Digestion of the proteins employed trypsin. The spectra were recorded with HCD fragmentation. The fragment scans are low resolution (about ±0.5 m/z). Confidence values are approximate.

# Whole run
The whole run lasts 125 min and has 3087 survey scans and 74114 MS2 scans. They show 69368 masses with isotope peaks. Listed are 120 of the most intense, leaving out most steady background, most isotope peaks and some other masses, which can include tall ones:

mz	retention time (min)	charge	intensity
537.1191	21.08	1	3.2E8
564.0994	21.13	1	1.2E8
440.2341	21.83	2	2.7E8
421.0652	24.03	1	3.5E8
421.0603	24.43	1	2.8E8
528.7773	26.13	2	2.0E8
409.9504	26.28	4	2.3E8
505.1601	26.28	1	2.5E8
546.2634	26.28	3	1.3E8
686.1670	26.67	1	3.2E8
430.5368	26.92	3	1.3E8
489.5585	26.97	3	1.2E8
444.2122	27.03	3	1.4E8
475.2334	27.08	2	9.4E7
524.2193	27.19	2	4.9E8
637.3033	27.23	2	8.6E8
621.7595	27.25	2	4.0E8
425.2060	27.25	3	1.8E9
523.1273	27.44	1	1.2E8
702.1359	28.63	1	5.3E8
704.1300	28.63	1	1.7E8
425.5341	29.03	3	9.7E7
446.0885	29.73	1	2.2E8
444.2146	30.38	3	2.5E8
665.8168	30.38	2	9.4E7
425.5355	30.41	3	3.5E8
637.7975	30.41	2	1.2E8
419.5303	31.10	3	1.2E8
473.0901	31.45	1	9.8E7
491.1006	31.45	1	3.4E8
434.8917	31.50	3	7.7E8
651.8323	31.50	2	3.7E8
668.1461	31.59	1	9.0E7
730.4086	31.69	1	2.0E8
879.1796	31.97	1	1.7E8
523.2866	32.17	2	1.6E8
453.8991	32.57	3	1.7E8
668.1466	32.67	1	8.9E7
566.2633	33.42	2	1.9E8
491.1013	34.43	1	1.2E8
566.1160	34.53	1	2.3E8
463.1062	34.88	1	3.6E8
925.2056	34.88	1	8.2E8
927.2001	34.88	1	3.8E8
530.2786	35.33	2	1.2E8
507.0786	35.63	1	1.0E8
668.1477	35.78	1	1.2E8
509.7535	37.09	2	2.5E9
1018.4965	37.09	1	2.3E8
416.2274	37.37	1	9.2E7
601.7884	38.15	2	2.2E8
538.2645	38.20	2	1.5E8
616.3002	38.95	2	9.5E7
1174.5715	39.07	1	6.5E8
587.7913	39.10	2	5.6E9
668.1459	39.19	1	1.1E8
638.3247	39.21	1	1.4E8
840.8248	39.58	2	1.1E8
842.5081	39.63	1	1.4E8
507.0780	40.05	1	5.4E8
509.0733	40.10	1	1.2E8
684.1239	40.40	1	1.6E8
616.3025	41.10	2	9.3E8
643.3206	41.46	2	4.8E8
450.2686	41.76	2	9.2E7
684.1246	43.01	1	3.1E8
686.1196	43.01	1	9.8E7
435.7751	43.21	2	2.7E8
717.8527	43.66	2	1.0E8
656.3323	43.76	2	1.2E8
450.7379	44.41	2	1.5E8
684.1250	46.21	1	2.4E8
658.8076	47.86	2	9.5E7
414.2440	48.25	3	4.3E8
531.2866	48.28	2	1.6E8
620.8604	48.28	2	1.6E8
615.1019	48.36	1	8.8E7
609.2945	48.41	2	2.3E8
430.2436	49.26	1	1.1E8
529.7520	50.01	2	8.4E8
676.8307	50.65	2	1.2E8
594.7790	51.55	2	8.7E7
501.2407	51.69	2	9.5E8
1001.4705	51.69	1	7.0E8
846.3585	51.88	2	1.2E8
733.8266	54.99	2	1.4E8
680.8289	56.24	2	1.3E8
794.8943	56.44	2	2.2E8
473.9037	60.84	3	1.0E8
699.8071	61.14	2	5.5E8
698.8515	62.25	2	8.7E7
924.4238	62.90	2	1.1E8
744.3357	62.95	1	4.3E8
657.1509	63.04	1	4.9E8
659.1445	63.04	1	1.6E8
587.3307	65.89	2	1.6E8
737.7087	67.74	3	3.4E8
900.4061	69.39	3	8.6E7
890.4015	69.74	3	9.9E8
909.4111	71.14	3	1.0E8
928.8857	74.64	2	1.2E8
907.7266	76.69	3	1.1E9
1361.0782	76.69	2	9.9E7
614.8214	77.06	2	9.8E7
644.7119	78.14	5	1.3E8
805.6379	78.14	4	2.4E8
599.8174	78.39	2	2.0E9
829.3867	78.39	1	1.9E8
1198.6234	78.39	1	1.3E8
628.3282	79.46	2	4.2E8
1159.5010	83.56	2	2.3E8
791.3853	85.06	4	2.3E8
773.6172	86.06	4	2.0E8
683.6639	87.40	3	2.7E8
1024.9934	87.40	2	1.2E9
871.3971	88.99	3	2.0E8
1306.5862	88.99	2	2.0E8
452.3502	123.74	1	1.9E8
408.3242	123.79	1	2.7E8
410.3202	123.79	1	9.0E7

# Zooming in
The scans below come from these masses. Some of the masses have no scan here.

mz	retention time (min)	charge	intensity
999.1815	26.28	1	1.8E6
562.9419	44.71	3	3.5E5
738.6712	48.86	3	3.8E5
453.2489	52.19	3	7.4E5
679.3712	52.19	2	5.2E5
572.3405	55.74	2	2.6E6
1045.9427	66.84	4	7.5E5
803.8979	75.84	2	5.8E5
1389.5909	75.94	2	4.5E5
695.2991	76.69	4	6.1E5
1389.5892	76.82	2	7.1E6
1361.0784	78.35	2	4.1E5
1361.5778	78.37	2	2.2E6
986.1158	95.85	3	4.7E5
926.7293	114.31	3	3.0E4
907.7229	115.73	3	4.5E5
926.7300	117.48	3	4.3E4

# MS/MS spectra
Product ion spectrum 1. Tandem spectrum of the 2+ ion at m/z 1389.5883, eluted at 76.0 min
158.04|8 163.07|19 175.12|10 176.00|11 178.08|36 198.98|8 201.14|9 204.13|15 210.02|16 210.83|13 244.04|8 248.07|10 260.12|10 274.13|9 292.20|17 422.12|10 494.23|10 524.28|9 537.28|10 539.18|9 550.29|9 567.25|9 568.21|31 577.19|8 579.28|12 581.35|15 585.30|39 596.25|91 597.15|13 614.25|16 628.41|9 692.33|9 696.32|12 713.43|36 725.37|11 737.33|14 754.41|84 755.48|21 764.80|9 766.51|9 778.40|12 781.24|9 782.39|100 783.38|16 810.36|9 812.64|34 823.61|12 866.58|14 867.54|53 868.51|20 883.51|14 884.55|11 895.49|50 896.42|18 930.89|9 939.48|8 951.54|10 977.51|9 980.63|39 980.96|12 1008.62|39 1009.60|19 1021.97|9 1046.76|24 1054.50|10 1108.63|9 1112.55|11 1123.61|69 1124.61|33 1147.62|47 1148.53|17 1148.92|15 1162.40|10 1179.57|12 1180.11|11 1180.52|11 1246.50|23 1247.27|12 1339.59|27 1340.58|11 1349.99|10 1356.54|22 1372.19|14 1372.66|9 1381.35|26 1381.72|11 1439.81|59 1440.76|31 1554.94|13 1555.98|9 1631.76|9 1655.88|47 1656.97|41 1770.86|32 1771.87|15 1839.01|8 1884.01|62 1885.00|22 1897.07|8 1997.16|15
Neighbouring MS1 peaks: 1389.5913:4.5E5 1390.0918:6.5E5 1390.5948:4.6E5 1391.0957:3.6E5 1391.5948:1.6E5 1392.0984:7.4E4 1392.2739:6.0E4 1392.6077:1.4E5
Matched peaks:
ion	m/z
y_1+ +R	175.12
y_3+ +SC[Carbamidomethyl]	422.12
y_4+ +Y	585.30
y_5+ +Q	713.43
y_6+ +V	812.64
y_7+ +A	883.51
y_8+ +Y	1046.76
y_9+ +T	1147.62
y_11+ +YE	1439.81
y_12+ +D	1554.94
y_13+ +T	1655.88
y_14+ +D	1770.86
y_15+ +I	1884.01
y_16+ +I	1997.16
b_5+	596.25
b_6+ +W	782.39
b_7+ +I	895.49
b_8+ +I	1008.62
b_9+ +D	1123.61
b_11+ +TD	1339.59
b_13+ +YE	1631.76
y_5-NH3+	696.32
y_7-NH3+	866.58
b_5-NH3+	579.28
a_6+	754.41
a_8+	980.63
b_5+ isotope	597.15
b_6+ isotope	783.38
b_7+ isotope	896.42
b_8+ isotope	1009.60
b_9+ isotope	1124.61
y_9+ isotope	1148.53
b_11+ isotope	1340.58
y_11+ isotope	1440.76
y_12+ isotope	1555.98
y_13+ isotope	1656.97
y_14+ isotope	1771.87
y_15+ isotope	1885.00
Sequence: GNDDH[Carbamidomethyl]WIIDTDYETYAVQYSC[Carbamidomethyl]R (low, 55%); else GNDD[Carbamidomethyl]HWIIDTDYETYAVQYSC[Carbamidomethyl]R (very low, 10%)
The site of the modification is ambiguous.

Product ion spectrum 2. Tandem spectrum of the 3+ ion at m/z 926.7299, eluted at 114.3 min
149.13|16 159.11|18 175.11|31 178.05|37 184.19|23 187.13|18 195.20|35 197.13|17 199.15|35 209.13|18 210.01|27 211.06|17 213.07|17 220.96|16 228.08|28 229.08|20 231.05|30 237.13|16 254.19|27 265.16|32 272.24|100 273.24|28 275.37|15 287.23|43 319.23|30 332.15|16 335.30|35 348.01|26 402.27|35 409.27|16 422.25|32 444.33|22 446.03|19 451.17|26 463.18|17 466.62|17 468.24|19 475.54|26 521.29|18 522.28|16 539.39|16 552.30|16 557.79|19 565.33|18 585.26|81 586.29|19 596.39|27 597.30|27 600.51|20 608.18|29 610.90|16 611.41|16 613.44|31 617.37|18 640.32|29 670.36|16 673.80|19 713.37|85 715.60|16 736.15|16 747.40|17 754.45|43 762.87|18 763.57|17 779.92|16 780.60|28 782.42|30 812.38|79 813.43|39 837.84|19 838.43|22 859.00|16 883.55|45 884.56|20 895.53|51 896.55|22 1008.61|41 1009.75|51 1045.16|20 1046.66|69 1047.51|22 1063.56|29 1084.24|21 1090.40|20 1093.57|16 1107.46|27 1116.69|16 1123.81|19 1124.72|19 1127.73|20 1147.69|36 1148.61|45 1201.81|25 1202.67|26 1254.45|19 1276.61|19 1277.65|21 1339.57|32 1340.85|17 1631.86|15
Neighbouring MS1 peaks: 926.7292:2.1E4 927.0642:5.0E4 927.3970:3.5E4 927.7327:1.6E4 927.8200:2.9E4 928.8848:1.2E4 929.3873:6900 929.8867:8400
Matched peaks:
ion	m/z
y_1+ +R	175.11
y_2+ +C[Carbamidomethyl]	335.30
y_3+ +S	422.25
y_4+ +Y	585.26
y_5+ +Q	713.37
y_6+ +V	812.38
y_7+ +A	883.55
y_8+ +Y	1046.66
y_9+ +T	1147.69
y_10+ +E	1276.61
b_3+ +GND	287.23
b_4+ +D	402.27
b_5+ +H[Carbamidomethyl]	596.39
b_6+ +W	782.42
b_7+ +I	895.53
b_8+ +I	1008.61
b_11+ +DTD	1339.57
b_11++	670.36
b_13+ +YE	1631.86
a_6+	754.45
immonium W	159.11
y_4+ isotope	586.29
y_6+ isotope	813.43
y_7+ isotope	884.56
b_7+ isotope	896.55
y_8+ isotope	1047.51
Sequence: GNDDH[Carbamidomethyl]WIIDTDYETYAVQYSC[Carbamidomethyl]R (low, 40%); else [Carbamidomethyl]-GNDDHWIIDTDYETYAVQYSC[Carbamidomethyl]R (very low, 20%)
The site of the modification is ambiguous.

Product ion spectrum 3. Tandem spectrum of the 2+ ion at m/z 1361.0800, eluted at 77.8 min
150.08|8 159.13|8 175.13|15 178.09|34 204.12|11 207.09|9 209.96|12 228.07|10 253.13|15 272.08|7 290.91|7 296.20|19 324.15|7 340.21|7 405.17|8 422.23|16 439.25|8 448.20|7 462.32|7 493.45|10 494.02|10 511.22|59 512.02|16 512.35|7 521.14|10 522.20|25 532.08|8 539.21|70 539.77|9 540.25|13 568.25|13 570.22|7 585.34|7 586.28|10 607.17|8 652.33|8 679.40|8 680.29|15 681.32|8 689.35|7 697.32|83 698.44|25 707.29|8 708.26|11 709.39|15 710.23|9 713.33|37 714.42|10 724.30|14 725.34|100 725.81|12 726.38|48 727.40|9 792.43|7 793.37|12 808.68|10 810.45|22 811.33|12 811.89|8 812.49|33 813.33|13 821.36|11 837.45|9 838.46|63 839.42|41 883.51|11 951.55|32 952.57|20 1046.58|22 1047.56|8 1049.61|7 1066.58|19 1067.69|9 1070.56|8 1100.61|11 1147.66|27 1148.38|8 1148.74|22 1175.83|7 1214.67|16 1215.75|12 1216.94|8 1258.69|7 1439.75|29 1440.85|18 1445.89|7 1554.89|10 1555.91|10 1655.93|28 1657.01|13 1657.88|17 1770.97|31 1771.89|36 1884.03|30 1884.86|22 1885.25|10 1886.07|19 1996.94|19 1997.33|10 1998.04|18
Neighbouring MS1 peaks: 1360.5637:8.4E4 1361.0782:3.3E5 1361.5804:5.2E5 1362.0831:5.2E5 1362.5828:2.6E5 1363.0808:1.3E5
Matched peaks:
ion	m/z
y_1+ +R	175.13
y_3+ +SC[Carbamidomethyl]	422.23
y_4+ +Y	585.34
y_5+ +Q	713.33
y_6+ +V	812.49
y_7+ +A	883.51
y_8+ +Y	1046.58
y_9+ +T	1147.66
y_11+ +YE	1439.75
y_12+ +D	1554.89
y_13+ +T	1655.93
y_14+ +D	1770.97
y_15+ +I	1884.03
y_16+ +I	1996.94
b_5+	539.21
b_6+ +W	725.34
b_7+ +I	838.46
b_8+ +I	951.55
b_9+ +D	1066.58
b_12+ +TDY	1445.89
y_3-NH3+	405.17
y_4-NH3+	568.25
y_10-H2O+	1258.69
b_5-NH3+	522.20
b_6-H2O+	707.29
b_6-NH3+	708.26
b_7-NH3+	821.36
b_9-NH3+	1049.61
b_14-H2O+	1657.88
a_5+	511.22
a_6+	697.32
a_7+	810.45
immonium W	159.13
y_5+ isotope	714.42
y_6+ isotope	813.33
b_7+ isotope	839.42
b_8+ isotope	952.57
y_8+ isotope	1047.56
b_9+ isotope	1067.69
y_11+ isotope	1440.85
y_12+ isotope	1555.91
y_13+ isotope	1657.01
y_14+ isotope	1771.89
y_15+ isotope	1884.86
Sequence: GNDDHWIIDTDYETYAVQYSC[Carbamidomethyl]R (high, 99%)

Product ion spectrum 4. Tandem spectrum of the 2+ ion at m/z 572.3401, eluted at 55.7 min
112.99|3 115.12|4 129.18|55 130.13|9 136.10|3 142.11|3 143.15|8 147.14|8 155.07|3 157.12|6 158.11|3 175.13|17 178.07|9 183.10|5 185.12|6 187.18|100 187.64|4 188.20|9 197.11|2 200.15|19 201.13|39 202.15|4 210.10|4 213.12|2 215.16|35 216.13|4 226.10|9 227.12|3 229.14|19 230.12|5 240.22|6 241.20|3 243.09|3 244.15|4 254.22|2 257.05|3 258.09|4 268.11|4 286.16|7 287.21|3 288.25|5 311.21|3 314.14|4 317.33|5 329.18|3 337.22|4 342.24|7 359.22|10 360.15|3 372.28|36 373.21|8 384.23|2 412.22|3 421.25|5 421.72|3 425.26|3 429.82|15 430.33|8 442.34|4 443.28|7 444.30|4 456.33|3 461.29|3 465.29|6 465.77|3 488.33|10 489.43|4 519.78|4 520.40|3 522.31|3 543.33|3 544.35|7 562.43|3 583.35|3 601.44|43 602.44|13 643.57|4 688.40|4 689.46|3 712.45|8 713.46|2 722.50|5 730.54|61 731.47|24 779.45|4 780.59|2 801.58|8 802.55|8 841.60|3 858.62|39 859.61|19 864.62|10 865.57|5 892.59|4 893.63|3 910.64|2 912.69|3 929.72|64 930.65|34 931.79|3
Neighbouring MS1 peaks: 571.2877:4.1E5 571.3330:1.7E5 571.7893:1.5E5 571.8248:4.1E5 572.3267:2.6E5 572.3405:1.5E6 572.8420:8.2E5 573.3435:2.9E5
Matched peaks:
ion	m/z
y_1+ +R	175.13
y_2+ +L	288.25
y_3+ +A	359.22
y_4+ +E	488.33
y_5+ +L	601.44
y_6+ +E	730.54
y_7+ +K	858.62
y_7++	429.82
y_8+ +A	929.72
b_2+ +TL	215.16
b_3+ +A	286.16
b_5+ +KE	543.33
y_6-H2O+	712.45
b_2-H2O+	197.11
a_2+	187.18
y_3+ isotope	360.15
y_4+ isotope	489.43
y_5+ isotope	602.44
y_6+ isotope	731.47
y_7+ isotope	859.61
y_8+ isotope	930.65
Sequence: TLAKELEALR (high, 99%)

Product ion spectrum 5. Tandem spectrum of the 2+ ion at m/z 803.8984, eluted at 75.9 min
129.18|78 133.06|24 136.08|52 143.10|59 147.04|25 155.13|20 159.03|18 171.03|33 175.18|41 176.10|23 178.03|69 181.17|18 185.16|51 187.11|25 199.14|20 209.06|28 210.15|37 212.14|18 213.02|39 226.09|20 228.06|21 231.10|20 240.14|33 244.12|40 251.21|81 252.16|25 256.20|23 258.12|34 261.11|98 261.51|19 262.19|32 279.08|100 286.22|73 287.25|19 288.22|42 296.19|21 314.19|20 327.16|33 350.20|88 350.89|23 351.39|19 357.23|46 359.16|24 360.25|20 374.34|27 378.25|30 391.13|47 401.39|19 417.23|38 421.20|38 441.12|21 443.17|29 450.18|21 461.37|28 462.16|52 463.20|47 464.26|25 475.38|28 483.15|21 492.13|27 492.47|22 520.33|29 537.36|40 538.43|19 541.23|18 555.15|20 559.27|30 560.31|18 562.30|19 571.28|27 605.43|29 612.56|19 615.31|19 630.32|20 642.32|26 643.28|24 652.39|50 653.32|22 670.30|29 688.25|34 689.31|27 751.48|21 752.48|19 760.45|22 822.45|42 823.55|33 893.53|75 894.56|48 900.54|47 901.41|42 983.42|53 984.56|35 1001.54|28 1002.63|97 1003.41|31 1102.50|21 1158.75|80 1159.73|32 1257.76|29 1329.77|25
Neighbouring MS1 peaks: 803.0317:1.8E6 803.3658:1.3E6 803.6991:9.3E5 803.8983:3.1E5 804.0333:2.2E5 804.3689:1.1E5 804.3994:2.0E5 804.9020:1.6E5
Matched peaks:
ion	m/z
y_1+ +R	175.18
y_2+ +L	288.22
y_3+ +E	417.23
y_6+ +VED	760.45
y_9+ +GNA	1002.63
y_11+ +GV	1158.75
y_12+ +V	1257.76
b_2+ +MF	279.08
b_3+ +A	350.20
b_6+ +VGV	605.43
b_2-H2O+	261.11
a_2+	251.21
y_11+ isotope	1159.73
Sequence: MFAVGVGNAVEDELR (high, 99%)

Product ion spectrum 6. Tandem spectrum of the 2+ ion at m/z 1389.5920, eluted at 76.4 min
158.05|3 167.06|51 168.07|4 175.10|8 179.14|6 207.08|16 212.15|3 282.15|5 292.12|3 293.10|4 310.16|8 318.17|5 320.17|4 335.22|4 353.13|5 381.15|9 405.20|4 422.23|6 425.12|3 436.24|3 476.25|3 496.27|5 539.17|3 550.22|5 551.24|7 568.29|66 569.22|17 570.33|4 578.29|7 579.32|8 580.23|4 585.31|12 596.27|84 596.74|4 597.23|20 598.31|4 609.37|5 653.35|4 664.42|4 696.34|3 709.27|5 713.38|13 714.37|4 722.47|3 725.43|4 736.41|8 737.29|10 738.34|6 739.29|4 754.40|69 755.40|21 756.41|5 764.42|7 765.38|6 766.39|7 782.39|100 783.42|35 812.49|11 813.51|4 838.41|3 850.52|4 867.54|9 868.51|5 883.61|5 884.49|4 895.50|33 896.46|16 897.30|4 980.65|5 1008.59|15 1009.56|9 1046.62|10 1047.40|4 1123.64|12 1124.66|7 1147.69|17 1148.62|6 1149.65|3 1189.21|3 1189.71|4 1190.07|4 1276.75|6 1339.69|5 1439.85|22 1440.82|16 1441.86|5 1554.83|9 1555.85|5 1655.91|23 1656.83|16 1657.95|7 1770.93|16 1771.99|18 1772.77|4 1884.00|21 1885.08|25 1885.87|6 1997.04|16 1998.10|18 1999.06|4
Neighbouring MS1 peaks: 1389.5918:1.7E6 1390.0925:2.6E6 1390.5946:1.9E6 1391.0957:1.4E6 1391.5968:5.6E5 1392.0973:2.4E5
Against scan 3, the neutral mass is about 57.02 Da heavier. The peaks in common include that scan's y_8+, y_9+, y_11+, y_12+, y_13+, y_14+, y_15+ and y_16+. Moved by the same mass: that scan's b_5+ to 596.27, b_6+ to 782.39, b_7+ to 895.50, b_8+ to 1008.59, b_9+ to 1123.64.
Matched peaks:
ion	m/z
y_1+ +R	175.10
y_2+ +C[Carbamidomethyl]	335.22
y_3+ +S	422.23
y_4+ +Y	585.31
y_5+ +Q	713.38
y_6+ +V	812.49
y_7+ +A	883.61
y_8+ +Y	1046.62
y_9+ +T	1147.69
y_10+ +E	1276.75
y_11+ +Y	1439.85
y_12+ +D	1554.83
y_13+ +T	1655.91
y_14+ +D	1770.93
y_15+ +I	1884.00
y_16+ +I	1997.04
b_5+	596.27
b_6+ +W	782.39
b_7+ +I	895.50
b_8+ +I	1008.59
b_9+ +D	1123.64
b_11+ +TD	1339.69
y_2-NH3+	318.17
y_3-NH3+	405.20
y_5-NH3+	696.34
b_2-NH3+	212.15
b_5-H2O+	578.29
b_5-NH3+	579.32
b_6-H2O+	764.42
a_6+	754.40
a_7+	867.54
a_8+	980.65
a_5+ or y_4-NH3+	568.29
y_5+ isotope	714.37
b_6+ isotope	783.42
y_6+ isotope	813.51
b_7+ isotope	896.46
b_8+ isotope	1009.56
b_9+ isotope	1124.66
y_9+ isotope	1148.62
y_11+ isotope	1440.82
y_12+ isotope	1555.85
y_13+ isotope	1656.83
y_14+ isotope	1771.99
y_15+ isotope	1885.08
y_16+ isotope	1998.10
Sequence: [Carbamidomethyl]-GNDDHWIIDTDYETYAVQYSC[Carbamidomethyl]R (medium, 65%); else GNDDH[Carbamidomethyl]WIIDTDYETYAVQYSC[Carbamidomethyl]R (very low, 5%)
The site of the modification is ambiguous.

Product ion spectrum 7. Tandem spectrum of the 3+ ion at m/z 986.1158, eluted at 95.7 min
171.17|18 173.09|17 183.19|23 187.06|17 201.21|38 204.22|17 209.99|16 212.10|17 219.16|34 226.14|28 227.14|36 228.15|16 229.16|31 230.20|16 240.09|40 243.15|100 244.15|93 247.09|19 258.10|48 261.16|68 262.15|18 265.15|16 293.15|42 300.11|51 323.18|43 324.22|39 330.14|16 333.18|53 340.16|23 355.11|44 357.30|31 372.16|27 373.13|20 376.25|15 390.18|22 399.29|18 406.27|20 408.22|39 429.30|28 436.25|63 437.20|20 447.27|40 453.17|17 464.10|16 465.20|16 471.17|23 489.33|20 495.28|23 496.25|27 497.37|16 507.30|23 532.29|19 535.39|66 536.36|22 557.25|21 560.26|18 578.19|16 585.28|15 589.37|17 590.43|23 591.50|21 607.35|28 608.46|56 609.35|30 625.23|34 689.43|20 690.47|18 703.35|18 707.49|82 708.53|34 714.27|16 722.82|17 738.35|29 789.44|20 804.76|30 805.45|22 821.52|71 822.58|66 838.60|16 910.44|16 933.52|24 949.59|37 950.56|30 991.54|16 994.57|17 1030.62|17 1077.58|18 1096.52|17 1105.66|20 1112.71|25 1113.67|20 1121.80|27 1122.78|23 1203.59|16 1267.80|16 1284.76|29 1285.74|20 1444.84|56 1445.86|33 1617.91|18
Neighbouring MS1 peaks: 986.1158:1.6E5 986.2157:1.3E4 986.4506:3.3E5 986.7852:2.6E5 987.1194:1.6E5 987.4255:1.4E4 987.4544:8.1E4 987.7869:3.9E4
Matched peaks:
ion	m/z
y_2+ +QN	261.16
y_3+ +E	390.18
y_4+ +V	489.33
y_5+ +A	560.26
b_2+ +AT	173.09
b_5+ +PPQ	495.28
b_6+ +I	608.46
b_7+ +V	707.49
b_8+ +N	821.52
b_12+	1284.76
b_13+ +C[Carbamidomethyl]	1444.84
b_13++	722.82
y_2-H2O+	243.15
y_9-H2O+	1030.62
b_6-H2O+	590.43
y_6+ or b_7-H2O+	689.43
b_6+ isotope	609.35
b_7+ isotope	708.53
b_12+ isotope	1285.74
b_13+ isotope	1445.86
Sequence: ATPPQIVNGDQYC[Carbamidomethyl]GDYELFVEAVEQN (high, 99%)

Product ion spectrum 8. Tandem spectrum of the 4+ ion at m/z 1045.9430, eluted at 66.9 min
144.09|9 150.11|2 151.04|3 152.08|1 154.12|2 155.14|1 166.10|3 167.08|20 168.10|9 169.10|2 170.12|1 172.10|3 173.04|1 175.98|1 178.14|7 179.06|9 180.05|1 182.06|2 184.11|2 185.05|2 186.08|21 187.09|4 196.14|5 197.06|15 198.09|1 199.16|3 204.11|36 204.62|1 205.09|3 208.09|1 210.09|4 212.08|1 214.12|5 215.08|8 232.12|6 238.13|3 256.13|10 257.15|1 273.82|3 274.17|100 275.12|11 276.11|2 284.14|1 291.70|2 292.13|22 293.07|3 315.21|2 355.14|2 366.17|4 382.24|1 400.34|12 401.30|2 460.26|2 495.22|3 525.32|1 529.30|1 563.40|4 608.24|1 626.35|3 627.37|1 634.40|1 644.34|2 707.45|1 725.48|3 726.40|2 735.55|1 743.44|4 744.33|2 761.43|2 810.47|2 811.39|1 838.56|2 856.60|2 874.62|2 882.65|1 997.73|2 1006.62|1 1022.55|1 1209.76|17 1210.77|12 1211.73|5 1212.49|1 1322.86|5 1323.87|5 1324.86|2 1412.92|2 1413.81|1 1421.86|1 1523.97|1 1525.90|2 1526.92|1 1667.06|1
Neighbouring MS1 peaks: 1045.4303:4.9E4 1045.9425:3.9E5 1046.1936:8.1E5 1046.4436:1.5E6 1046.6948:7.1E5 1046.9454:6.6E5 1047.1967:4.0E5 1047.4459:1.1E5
Matched peaks:
ion	m/z
y_3++ +QC[Carbamidomethyl]R	232.12
y_12++	725.48
b_2+ +C[Carbamidomethyl]I	274.17
b_2-H2O+	256.13
Sequence: C[Carbamidomethyl]IC[Carbamidomethyl]NSGYE[Carbamidomethyl]VDSTGKNC[Carbamidomethyl]VDINEC[Carbamidomethyl]VLNSLLC[Carbamidomethyl]DNGQC[Carbamidomethyl]R (very low, 5%); else C[Carbamidomethyl]IC[Carbamidomethyl]NSGYEVDSTGKNC[Carbamidomethyl]VDINE[Carbamidomethyl]C[Carbamidomethyl]VLNSLLC[Carbamidomethyl]DNGQC[Carbamidomethyl]R (very low, 5%); else C[Carbamidomethyl]IC[Carbamidomethyl]NSGYEVD[Carbamidomethyl]STGKNC[Carbamidomethyl]VDINEC[Carbamidomethyl]VLNSLLC[Carbamidomethyl]DNGQC[Carbamidomethyl]R (very low, 5%); else C[Carbamidomethyl]IC[Carbamidomethyl]NSGYEVDSTGKNC[Carbamidomethyl]VD[Carbamidomethyl]INEC[Carbamidomethyl]VLNSLLC[Carbamidomethyl]DNGQC[Carbamidomethyl]R (very low, 5%)
The site of the modification is ambiguous.

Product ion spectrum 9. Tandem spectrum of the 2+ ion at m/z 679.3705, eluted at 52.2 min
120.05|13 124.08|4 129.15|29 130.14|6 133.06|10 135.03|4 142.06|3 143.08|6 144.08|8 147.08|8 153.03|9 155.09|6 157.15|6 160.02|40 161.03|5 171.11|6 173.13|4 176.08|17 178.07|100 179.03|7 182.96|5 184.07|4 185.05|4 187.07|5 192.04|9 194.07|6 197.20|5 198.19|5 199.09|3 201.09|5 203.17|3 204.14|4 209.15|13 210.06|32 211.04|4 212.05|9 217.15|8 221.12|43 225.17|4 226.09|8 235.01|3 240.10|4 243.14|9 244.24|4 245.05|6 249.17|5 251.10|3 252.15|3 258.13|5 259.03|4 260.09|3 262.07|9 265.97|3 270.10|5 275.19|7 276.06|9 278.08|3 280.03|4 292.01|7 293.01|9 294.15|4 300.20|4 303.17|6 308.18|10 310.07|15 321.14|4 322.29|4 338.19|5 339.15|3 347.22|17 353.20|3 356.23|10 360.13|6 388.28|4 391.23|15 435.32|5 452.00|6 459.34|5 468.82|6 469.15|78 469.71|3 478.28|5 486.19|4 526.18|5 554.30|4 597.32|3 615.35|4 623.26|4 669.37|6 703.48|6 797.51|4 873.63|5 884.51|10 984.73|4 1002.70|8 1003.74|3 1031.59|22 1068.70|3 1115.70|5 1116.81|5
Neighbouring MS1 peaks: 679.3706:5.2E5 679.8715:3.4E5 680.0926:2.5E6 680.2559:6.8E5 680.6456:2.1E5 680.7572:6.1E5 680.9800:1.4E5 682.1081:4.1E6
Matched peaks:
ion	m/z
y_1+ +K	147.08
y_2+ +Q	275.19
y_3+ +L	388.28
y_4+ +A	459.34
y_6+ +ED	703.48
y_10+	1115.70
b_2+ +NK	243.14
b_3+ +L	356.23
y_1-H2O+	129.15
y_2-NH3+	258.13
b_2-H2O+	225.17
b_2-NH3+	226.09
b_3-H2O+	338.19
Sequence: NKLEGLEDALQK (fairly high, 85%)

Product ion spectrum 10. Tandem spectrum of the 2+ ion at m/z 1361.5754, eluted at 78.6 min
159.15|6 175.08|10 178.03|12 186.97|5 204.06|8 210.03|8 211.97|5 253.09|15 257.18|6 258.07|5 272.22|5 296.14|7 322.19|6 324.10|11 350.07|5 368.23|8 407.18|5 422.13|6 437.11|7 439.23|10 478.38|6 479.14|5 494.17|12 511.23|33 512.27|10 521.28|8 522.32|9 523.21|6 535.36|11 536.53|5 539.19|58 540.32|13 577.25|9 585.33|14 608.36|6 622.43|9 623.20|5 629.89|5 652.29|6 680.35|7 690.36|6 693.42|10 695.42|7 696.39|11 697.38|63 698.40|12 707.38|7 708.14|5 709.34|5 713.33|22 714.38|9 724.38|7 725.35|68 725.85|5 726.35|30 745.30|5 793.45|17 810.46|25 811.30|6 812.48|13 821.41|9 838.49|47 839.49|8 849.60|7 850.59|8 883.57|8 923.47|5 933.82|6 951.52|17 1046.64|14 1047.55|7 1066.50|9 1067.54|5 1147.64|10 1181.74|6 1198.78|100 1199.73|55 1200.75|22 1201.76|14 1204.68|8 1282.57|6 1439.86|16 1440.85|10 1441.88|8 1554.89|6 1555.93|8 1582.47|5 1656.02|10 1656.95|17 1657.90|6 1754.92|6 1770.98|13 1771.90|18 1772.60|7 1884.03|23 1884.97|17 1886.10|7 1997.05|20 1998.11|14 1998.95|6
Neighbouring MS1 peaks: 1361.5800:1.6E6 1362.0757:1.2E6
Matched peaks:
ion	m/z
y_1+ +R	175.08
y_3+ +SC[Carbamidomethyl]	422.13
y_4+ +Y	585.33
y_5+ +Q	713.33
y_6+ +V	812.48
y_7+ +A	883.57
y_8+ +Y	1046.64
y_9+ +T	1147.64
y_11+ +YE	1439.86
y_12+ +D	1554.89
y_13+ +T	1656.02
y_14+ +D	1770.98
y_15+ +I	1884.03
y_16+ +I	1997.05
b_5+	539.19
b_6+ +W	725.35
b_7+ +I	838.49
b_8+ +I	951.52
b_9+ +D	1066.50
b_11+ +TD	1282.57
y_5-H2O+	695.42
y_5-NH3+	696.39
b_5-H2O+	521.28
b_5-NH3+	522.32
b_6-H2O+	707.38
b_7-NH3+	821.41
a_5+	511.23
a_6+	697.38
a_7+	810.46
a_8+	923.47
immonium W	159.15
b_5+ isotope	540.32
y_5+ isotope	714.38
b_7+ isotope	839.49
y_8+ isotope	1047.55
b_9+ isotope	1067.54
y_11+ isotope	1440.85
y_15+ isotope	1884.97
y_16+ isotope	1998.11
Sequence: GNDDHWIIDTDYETYAVQYSC[Carbamidomethyl]R selected as M+1 (fairly high, 85%)

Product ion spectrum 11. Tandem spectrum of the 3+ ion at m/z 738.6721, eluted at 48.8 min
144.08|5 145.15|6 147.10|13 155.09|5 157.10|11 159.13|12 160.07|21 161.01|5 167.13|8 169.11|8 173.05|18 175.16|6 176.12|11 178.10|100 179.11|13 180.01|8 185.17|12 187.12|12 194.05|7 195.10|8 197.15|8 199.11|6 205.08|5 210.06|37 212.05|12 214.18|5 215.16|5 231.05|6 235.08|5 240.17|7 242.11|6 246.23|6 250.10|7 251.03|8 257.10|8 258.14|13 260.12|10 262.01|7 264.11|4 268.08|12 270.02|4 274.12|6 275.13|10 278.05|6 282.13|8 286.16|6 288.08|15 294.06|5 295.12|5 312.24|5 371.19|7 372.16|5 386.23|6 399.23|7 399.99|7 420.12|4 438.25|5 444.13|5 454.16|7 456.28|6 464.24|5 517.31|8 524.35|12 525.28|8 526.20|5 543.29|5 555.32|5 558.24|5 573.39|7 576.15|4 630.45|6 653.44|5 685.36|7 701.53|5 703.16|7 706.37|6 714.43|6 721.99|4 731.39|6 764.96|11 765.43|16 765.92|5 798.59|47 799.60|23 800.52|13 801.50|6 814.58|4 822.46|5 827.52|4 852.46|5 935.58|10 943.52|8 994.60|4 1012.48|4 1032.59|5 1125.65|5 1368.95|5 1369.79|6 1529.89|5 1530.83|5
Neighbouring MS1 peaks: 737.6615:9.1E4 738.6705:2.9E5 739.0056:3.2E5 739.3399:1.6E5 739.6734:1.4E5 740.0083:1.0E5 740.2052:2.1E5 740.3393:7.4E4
Matched peaks:
ion	m/z
y_1+ +K	147.10
y_2+ +Q	275.13
y_4+ +LE	517.31
y_5+ +L	630.45
y_6+ +A	701.53
y_7+ +P	798.59
y_8+ +H	935.58
y_14++	764.96
b_2+ +N[Deamidated]G	173.05
b_3+ +D	288.08
y_2-H2O+	257.10
y_2-NH3+	258.14
y_3-H2O+	386.23
b_2-H2O+	155.09
b_5-H2O+	454.16
a_2+	145.15
a_3+	260.12
y_7+ isotope	799.60
Sequence: N[Deamidated]GDPSTLC[Carbamidomethyl]SGDSSHPALLEQK (fairly high, 90%)

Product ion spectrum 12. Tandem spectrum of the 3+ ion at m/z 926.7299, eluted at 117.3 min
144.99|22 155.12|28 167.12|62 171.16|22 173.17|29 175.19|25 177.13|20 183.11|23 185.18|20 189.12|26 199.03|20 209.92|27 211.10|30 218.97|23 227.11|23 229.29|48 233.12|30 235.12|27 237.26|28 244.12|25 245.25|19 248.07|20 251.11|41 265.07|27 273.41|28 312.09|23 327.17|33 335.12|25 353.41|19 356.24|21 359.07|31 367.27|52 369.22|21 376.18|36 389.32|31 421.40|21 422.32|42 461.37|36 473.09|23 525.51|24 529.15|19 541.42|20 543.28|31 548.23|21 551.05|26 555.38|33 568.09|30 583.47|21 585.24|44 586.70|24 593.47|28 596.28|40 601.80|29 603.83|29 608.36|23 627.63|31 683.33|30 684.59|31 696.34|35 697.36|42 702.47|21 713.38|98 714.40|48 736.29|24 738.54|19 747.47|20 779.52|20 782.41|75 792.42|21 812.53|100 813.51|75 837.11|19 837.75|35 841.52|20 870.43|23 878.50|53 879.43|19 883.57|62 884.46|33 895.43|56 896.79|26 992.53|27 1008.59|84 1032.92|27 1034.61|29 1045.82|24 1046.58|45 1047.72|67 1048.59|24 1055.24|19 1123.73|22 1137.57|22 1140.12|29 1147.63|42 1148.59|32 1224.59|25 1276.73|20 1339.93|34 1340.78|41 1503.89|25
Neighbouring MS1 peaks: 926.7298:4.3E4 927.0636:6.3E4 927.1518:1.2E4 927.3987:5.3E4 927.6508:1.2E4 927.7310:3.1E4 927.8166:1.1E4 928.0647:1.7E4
Matched peaks:
ion	m/z
y_1+ +R	175.19
y_2+ +C[Carbamidomethyl]	335.12
y_3+ +S	422.32
y_4+ +Y	585.24
y_5+ +Q	713.38
y_6+ +V	812.53
y_7+ +A	883.57
y_8+ +Y	1046.58
y_9+ +T	1147.63
y_10+ +E	1276.73
b_5+	596.28
b_6+ +W	782.41
b_7+ +I	895.43
b_8+ +I	1008.59
b_10+ +DT	1224.59
b_2-NH3+	155.12
y_5+ isotope	714.40
y_7+ isotope	884.46
y_9+ isotope	1148.59
Sequence: GNDDH[Carbamidomethyl]WIIDTDYETYAVQYSC[Carbamidomethyl]R (very low, 35%); else [Carbamidomethyl]-GNDDHWIIDTDYETYAVQYSC[Carbamidomethyl]R (very low, 25%); else GND[Carbamidomethyl]DHWIIDTDYETYAVQYSC[Carbamidomethyl]R (very low, 10%); else GNDD[Carbamidomethyl]HWIIDTDYETYAVQYSC[Carbamidomethyl]R (very low, 5%)
The site of the modification is ambiguous.

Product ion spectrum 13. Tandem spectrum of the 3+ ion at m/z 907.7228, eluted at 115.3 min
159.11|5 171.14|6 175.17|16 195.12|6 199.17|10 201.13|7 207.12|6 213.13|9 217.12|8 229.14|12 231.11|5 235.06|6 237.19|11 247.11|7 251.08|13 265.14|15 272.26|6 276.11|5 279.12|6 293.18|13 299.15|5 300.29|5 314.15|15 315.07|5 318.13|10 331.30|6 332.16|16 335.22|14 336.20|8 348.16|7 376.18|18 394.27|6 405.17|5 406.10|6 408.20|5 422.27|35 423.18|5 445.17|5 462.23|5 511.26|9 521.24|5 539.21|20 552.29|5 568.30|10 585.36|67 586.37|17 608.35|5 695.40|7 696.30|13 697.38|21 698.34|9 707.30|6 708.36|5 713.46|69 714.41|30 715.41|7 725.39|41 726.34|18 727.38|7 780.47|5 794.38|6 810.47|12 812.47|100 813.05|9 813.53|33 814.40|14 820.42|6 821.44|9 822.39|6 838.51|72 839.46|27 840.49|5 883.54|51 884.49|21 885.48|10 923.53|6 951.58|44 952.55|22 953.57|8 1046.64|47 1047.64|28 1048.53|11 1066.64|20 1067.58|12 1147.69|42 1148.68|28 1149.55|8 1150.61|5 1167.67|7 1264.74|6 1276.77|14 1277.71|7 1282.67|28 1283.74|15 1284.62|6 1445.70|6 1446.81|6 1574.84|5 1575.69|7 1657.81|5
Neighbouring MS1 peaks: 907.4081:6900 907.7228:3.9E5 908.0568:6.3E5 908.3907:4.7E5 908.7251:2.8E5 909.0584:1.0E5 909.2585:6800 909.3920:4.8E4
The same neutral mass as scan 3, in a different charge state, but 38 min later. Recurring here: scan 3's y_1+, y_3+, y_4+, y_5+, y_6+, y_7+, y_8+ and y_9+.
Matched peaks:
ion	m/z
y_1+ +R	175.17
y_2+ +C[Carbamidomethyl]	335.22
y_3+ +S	422.27
y_4+ +Y	585.36
y_4++	293.18
y_5+ +Q	713.46
y_6+ +V	812.47
y_7+ +A	883.54
y_8+ +Y	1046.64
y_9+ +T	1147.69
y_10+ +E	1276.77
b_5+	539.21
b_6+ +W	725.39
b_8+ +II	951.58
b_9+ +D	1066.64
b_10+ +T	1167.67
b_11+ +D	1282.67
b_12+ +Y	1445.70
b_13+ +E	1574.84
y_4-NH3+	568.30
y_5-H2O+	695.40
b_5-H2O+	521.24
b_6-H2O+	707.30
b_7-H2O+	820.42
b_7-NH3+	821.44
b_11-H2O+	1264.74
b_14-H2O+	1657.81
a_6+	697.38
a_7+	810.47
a_8+	923.53
b_7+ or b_14++	838.51
y_3+ isotope	423.18
y_4+ isotope	586.37
y_5+ isotope	714.41
b_6+ isotope	726.34
b_7-NH3+ isotope	822.39
y_7+ isotope	884.49
b_8+ isotope	952.55
y_8+ isotope	1047.64
b_9+ isotope	1067.58
y_9+ isotope	1148.68
y_10+ isotope	1277.71
b_11+ isotope	1283.74
b_12+ isotope	1446.81
Sequence: GNDDHWIIDTDYETYAVQYSC[Carbamidomethyl]R (high, 99%)

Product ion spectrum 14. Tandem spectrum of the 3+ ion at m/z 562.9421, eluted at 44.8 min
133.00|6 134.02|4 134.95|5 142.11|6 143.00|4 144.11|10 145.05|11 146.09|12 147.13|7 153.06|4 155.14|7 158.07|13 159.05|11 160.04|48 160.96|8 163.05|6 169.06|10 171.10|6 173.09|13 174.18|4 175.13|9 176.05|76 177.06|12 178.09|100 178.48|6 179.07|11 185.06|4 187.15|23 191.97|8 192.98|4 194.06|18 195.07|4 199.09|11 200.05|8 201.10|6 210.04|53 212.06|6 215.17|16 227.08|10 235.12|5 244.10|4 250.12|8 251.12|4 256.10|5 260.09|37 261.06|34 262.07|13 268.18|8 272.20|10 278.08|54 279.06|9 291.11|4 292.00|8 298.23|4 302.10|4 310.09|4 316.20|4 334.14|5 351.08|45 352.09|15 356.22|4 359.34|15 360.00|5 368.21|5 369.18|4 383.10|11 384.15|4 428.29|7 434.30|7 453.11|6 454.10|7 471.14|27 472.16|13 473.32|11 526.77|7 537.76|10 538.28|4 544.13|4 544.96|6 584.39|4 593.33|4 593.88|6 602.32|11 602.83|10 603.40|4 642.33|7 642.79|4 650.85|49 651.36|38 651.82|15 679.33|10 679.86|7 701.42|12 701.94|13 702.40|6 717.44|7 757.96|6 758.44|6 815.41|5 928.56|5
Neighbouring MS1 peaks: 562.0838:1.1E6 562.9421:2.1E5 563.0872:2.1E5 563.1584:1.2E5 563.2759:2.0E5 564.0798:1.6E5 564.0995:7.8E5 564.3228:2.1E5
Matched peaks:
ion	m/z
y_1+ +R	175.13
y_2+ +P	272.20
y_5+ +C[Carbamidomethyl]ER	717.44
y_8++ +ELD	537.76
y_9++ +E	602.32
y_10++ +P	650.85
y_11++ +T	701.42
y_12++ +I	757.96
b_2+ +AT	173.09
y_1-NH3+	158.07
b_3-H2O+	268.18
a_2+	145.05
Sequence: ATITPEELDC[Carbamidomethyl]ERPR (high, 99%)

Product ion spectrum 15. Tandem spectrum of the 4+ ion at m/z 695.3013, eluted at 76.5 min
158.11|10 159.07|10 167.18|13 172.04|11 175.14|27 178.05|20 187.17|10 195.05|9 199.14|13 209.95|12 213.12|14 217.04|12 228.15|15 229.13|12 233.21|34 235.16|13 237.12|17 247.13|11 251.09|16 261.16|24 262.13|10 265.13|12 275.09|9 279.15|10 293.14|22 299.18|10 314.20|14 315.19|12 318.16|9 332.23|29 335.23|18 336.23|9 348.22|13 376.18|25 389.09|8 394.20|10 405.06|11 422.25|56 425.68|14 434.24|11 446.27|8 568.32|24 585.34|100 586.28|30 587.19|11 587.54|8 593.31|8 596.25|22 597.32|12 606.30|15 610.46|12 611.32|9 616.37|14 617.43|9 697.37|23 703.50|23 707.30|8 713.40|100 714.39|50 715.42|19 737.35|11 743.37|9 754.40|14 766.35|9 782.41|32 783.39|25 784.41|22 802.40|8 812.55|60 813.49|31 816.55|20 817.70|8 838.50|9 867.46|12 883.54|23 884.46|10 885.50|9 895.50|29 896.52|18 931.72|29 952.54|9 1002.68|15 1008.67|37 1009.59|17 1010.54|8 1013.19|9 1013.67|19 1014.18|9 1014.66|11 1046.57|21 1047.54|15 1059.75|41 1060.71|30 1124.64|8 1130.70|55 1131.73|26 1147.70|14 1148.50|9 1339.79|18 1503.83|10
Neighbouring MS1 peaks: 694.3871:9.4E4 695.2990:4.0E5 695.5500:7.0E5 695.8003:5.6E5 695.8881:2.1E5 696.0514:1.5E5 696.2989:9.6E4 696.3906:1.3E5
Matched peaks:
ion	m/z
y_1+ +R	175.14
y_2+ +C[Carbamidomethyl]	335.23
y_3+ +S	422.25
y_4+ +Y	585.34
y_5+ +Q	713.40
y_6+ +V	812.55
y_7+ +A	883.54
y_8+ +Y	1046.57
y_9+ +T	1147.70
b_5+	596.25
b_6+ +W	782.41
b_7+ +I	895.50
b_8+ +I	1008.67
b_13++	816.55
a_6+	754.40
y_4-NH3+ or a_5+	568.32
y_4+ isotope	586.28
y_5+ isotope	714.39
y_6+ isotope	813.49
y_7+ isotope	884.46
b_7+ isotope	896.52
b_8+ isotope	1009.59
y_8+ isotope	1047.54
Sequence: [Carbamidomethyl]-GNDDHWIIDTDYETYAVQYSC[Carbamidomethyl]R (low, 45%); else GNDDH[Carbamidomethyl]WIIDTDYETYAVQYSC[Carbamidomethyl]R (very low, 20%)
The site of the modification is ambiguous.

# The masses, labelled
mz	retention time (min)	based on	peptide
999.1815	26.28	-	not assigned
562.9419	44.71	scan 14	ATITPEELDC[Carbamidomethyl]ERPR
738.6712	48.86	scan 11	N[Deamidated]GDPSTLC[Carbamidomethyl]SGDSSHPALLEQK
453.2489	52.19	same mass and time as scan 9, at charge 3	NKLEGLEDALQK
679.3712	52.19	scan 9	NKLEGLEDALQK
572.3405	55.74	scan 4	TLAKELEALR
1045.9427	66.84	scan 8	C[Carbamidomethyl]IC[Carbamidomethyl]NSGYE[Carbamidomethyl]VDSTGKNC[Carbamidomethyl]VDINEC[Carbamidomethyl]VLNSLLC[Carbamidomethyl]DNGQC[Carbamidomethyl]R (only a guess)
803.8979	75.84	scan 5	MFAVGVGNAVEDELR
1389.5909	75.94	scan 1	GNDDH[Carbamidomethyl]WIIDTDYETYAVQYSC[Carbamidomethyl]R (uncertain)
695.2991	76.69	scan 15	[Carbamidomethyl]-GNDDHWIIDTDYETYAVQYSC[Carbamidomethyl]R (only a guess)
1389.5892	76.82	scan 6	[Carbamidomethyl]-GNDDHWIIDTDYETYAVQYSC[Carbamidomethyl]R (uncertain)
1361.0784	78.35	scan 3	GNDDHWIIDTDYETYAVQYSC[Carbamidomethyl]R
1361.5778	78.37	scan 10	GNDDHWIIDTDYETYAVQYSC[Carbamidomethyl]R selected as M+1
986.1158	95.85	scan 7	ATPPQIVNGDQYC[Carbamidomethyl]GDYELFVEAVEQN
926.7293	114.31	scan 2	GNDDH[Carbamidomethyl]WIIDTDYETYAVQYSC[Carbamidomethyl]R (only a guess)
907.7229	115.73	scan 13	GNDDHWIIDTDYETYAVQYSC[Carbamidomethyl]R
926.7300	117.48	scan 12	GNDDH[Carbamidomethyl]WIIDTDYETYAVQYSC[Carbamidomethyl]R (only a guess)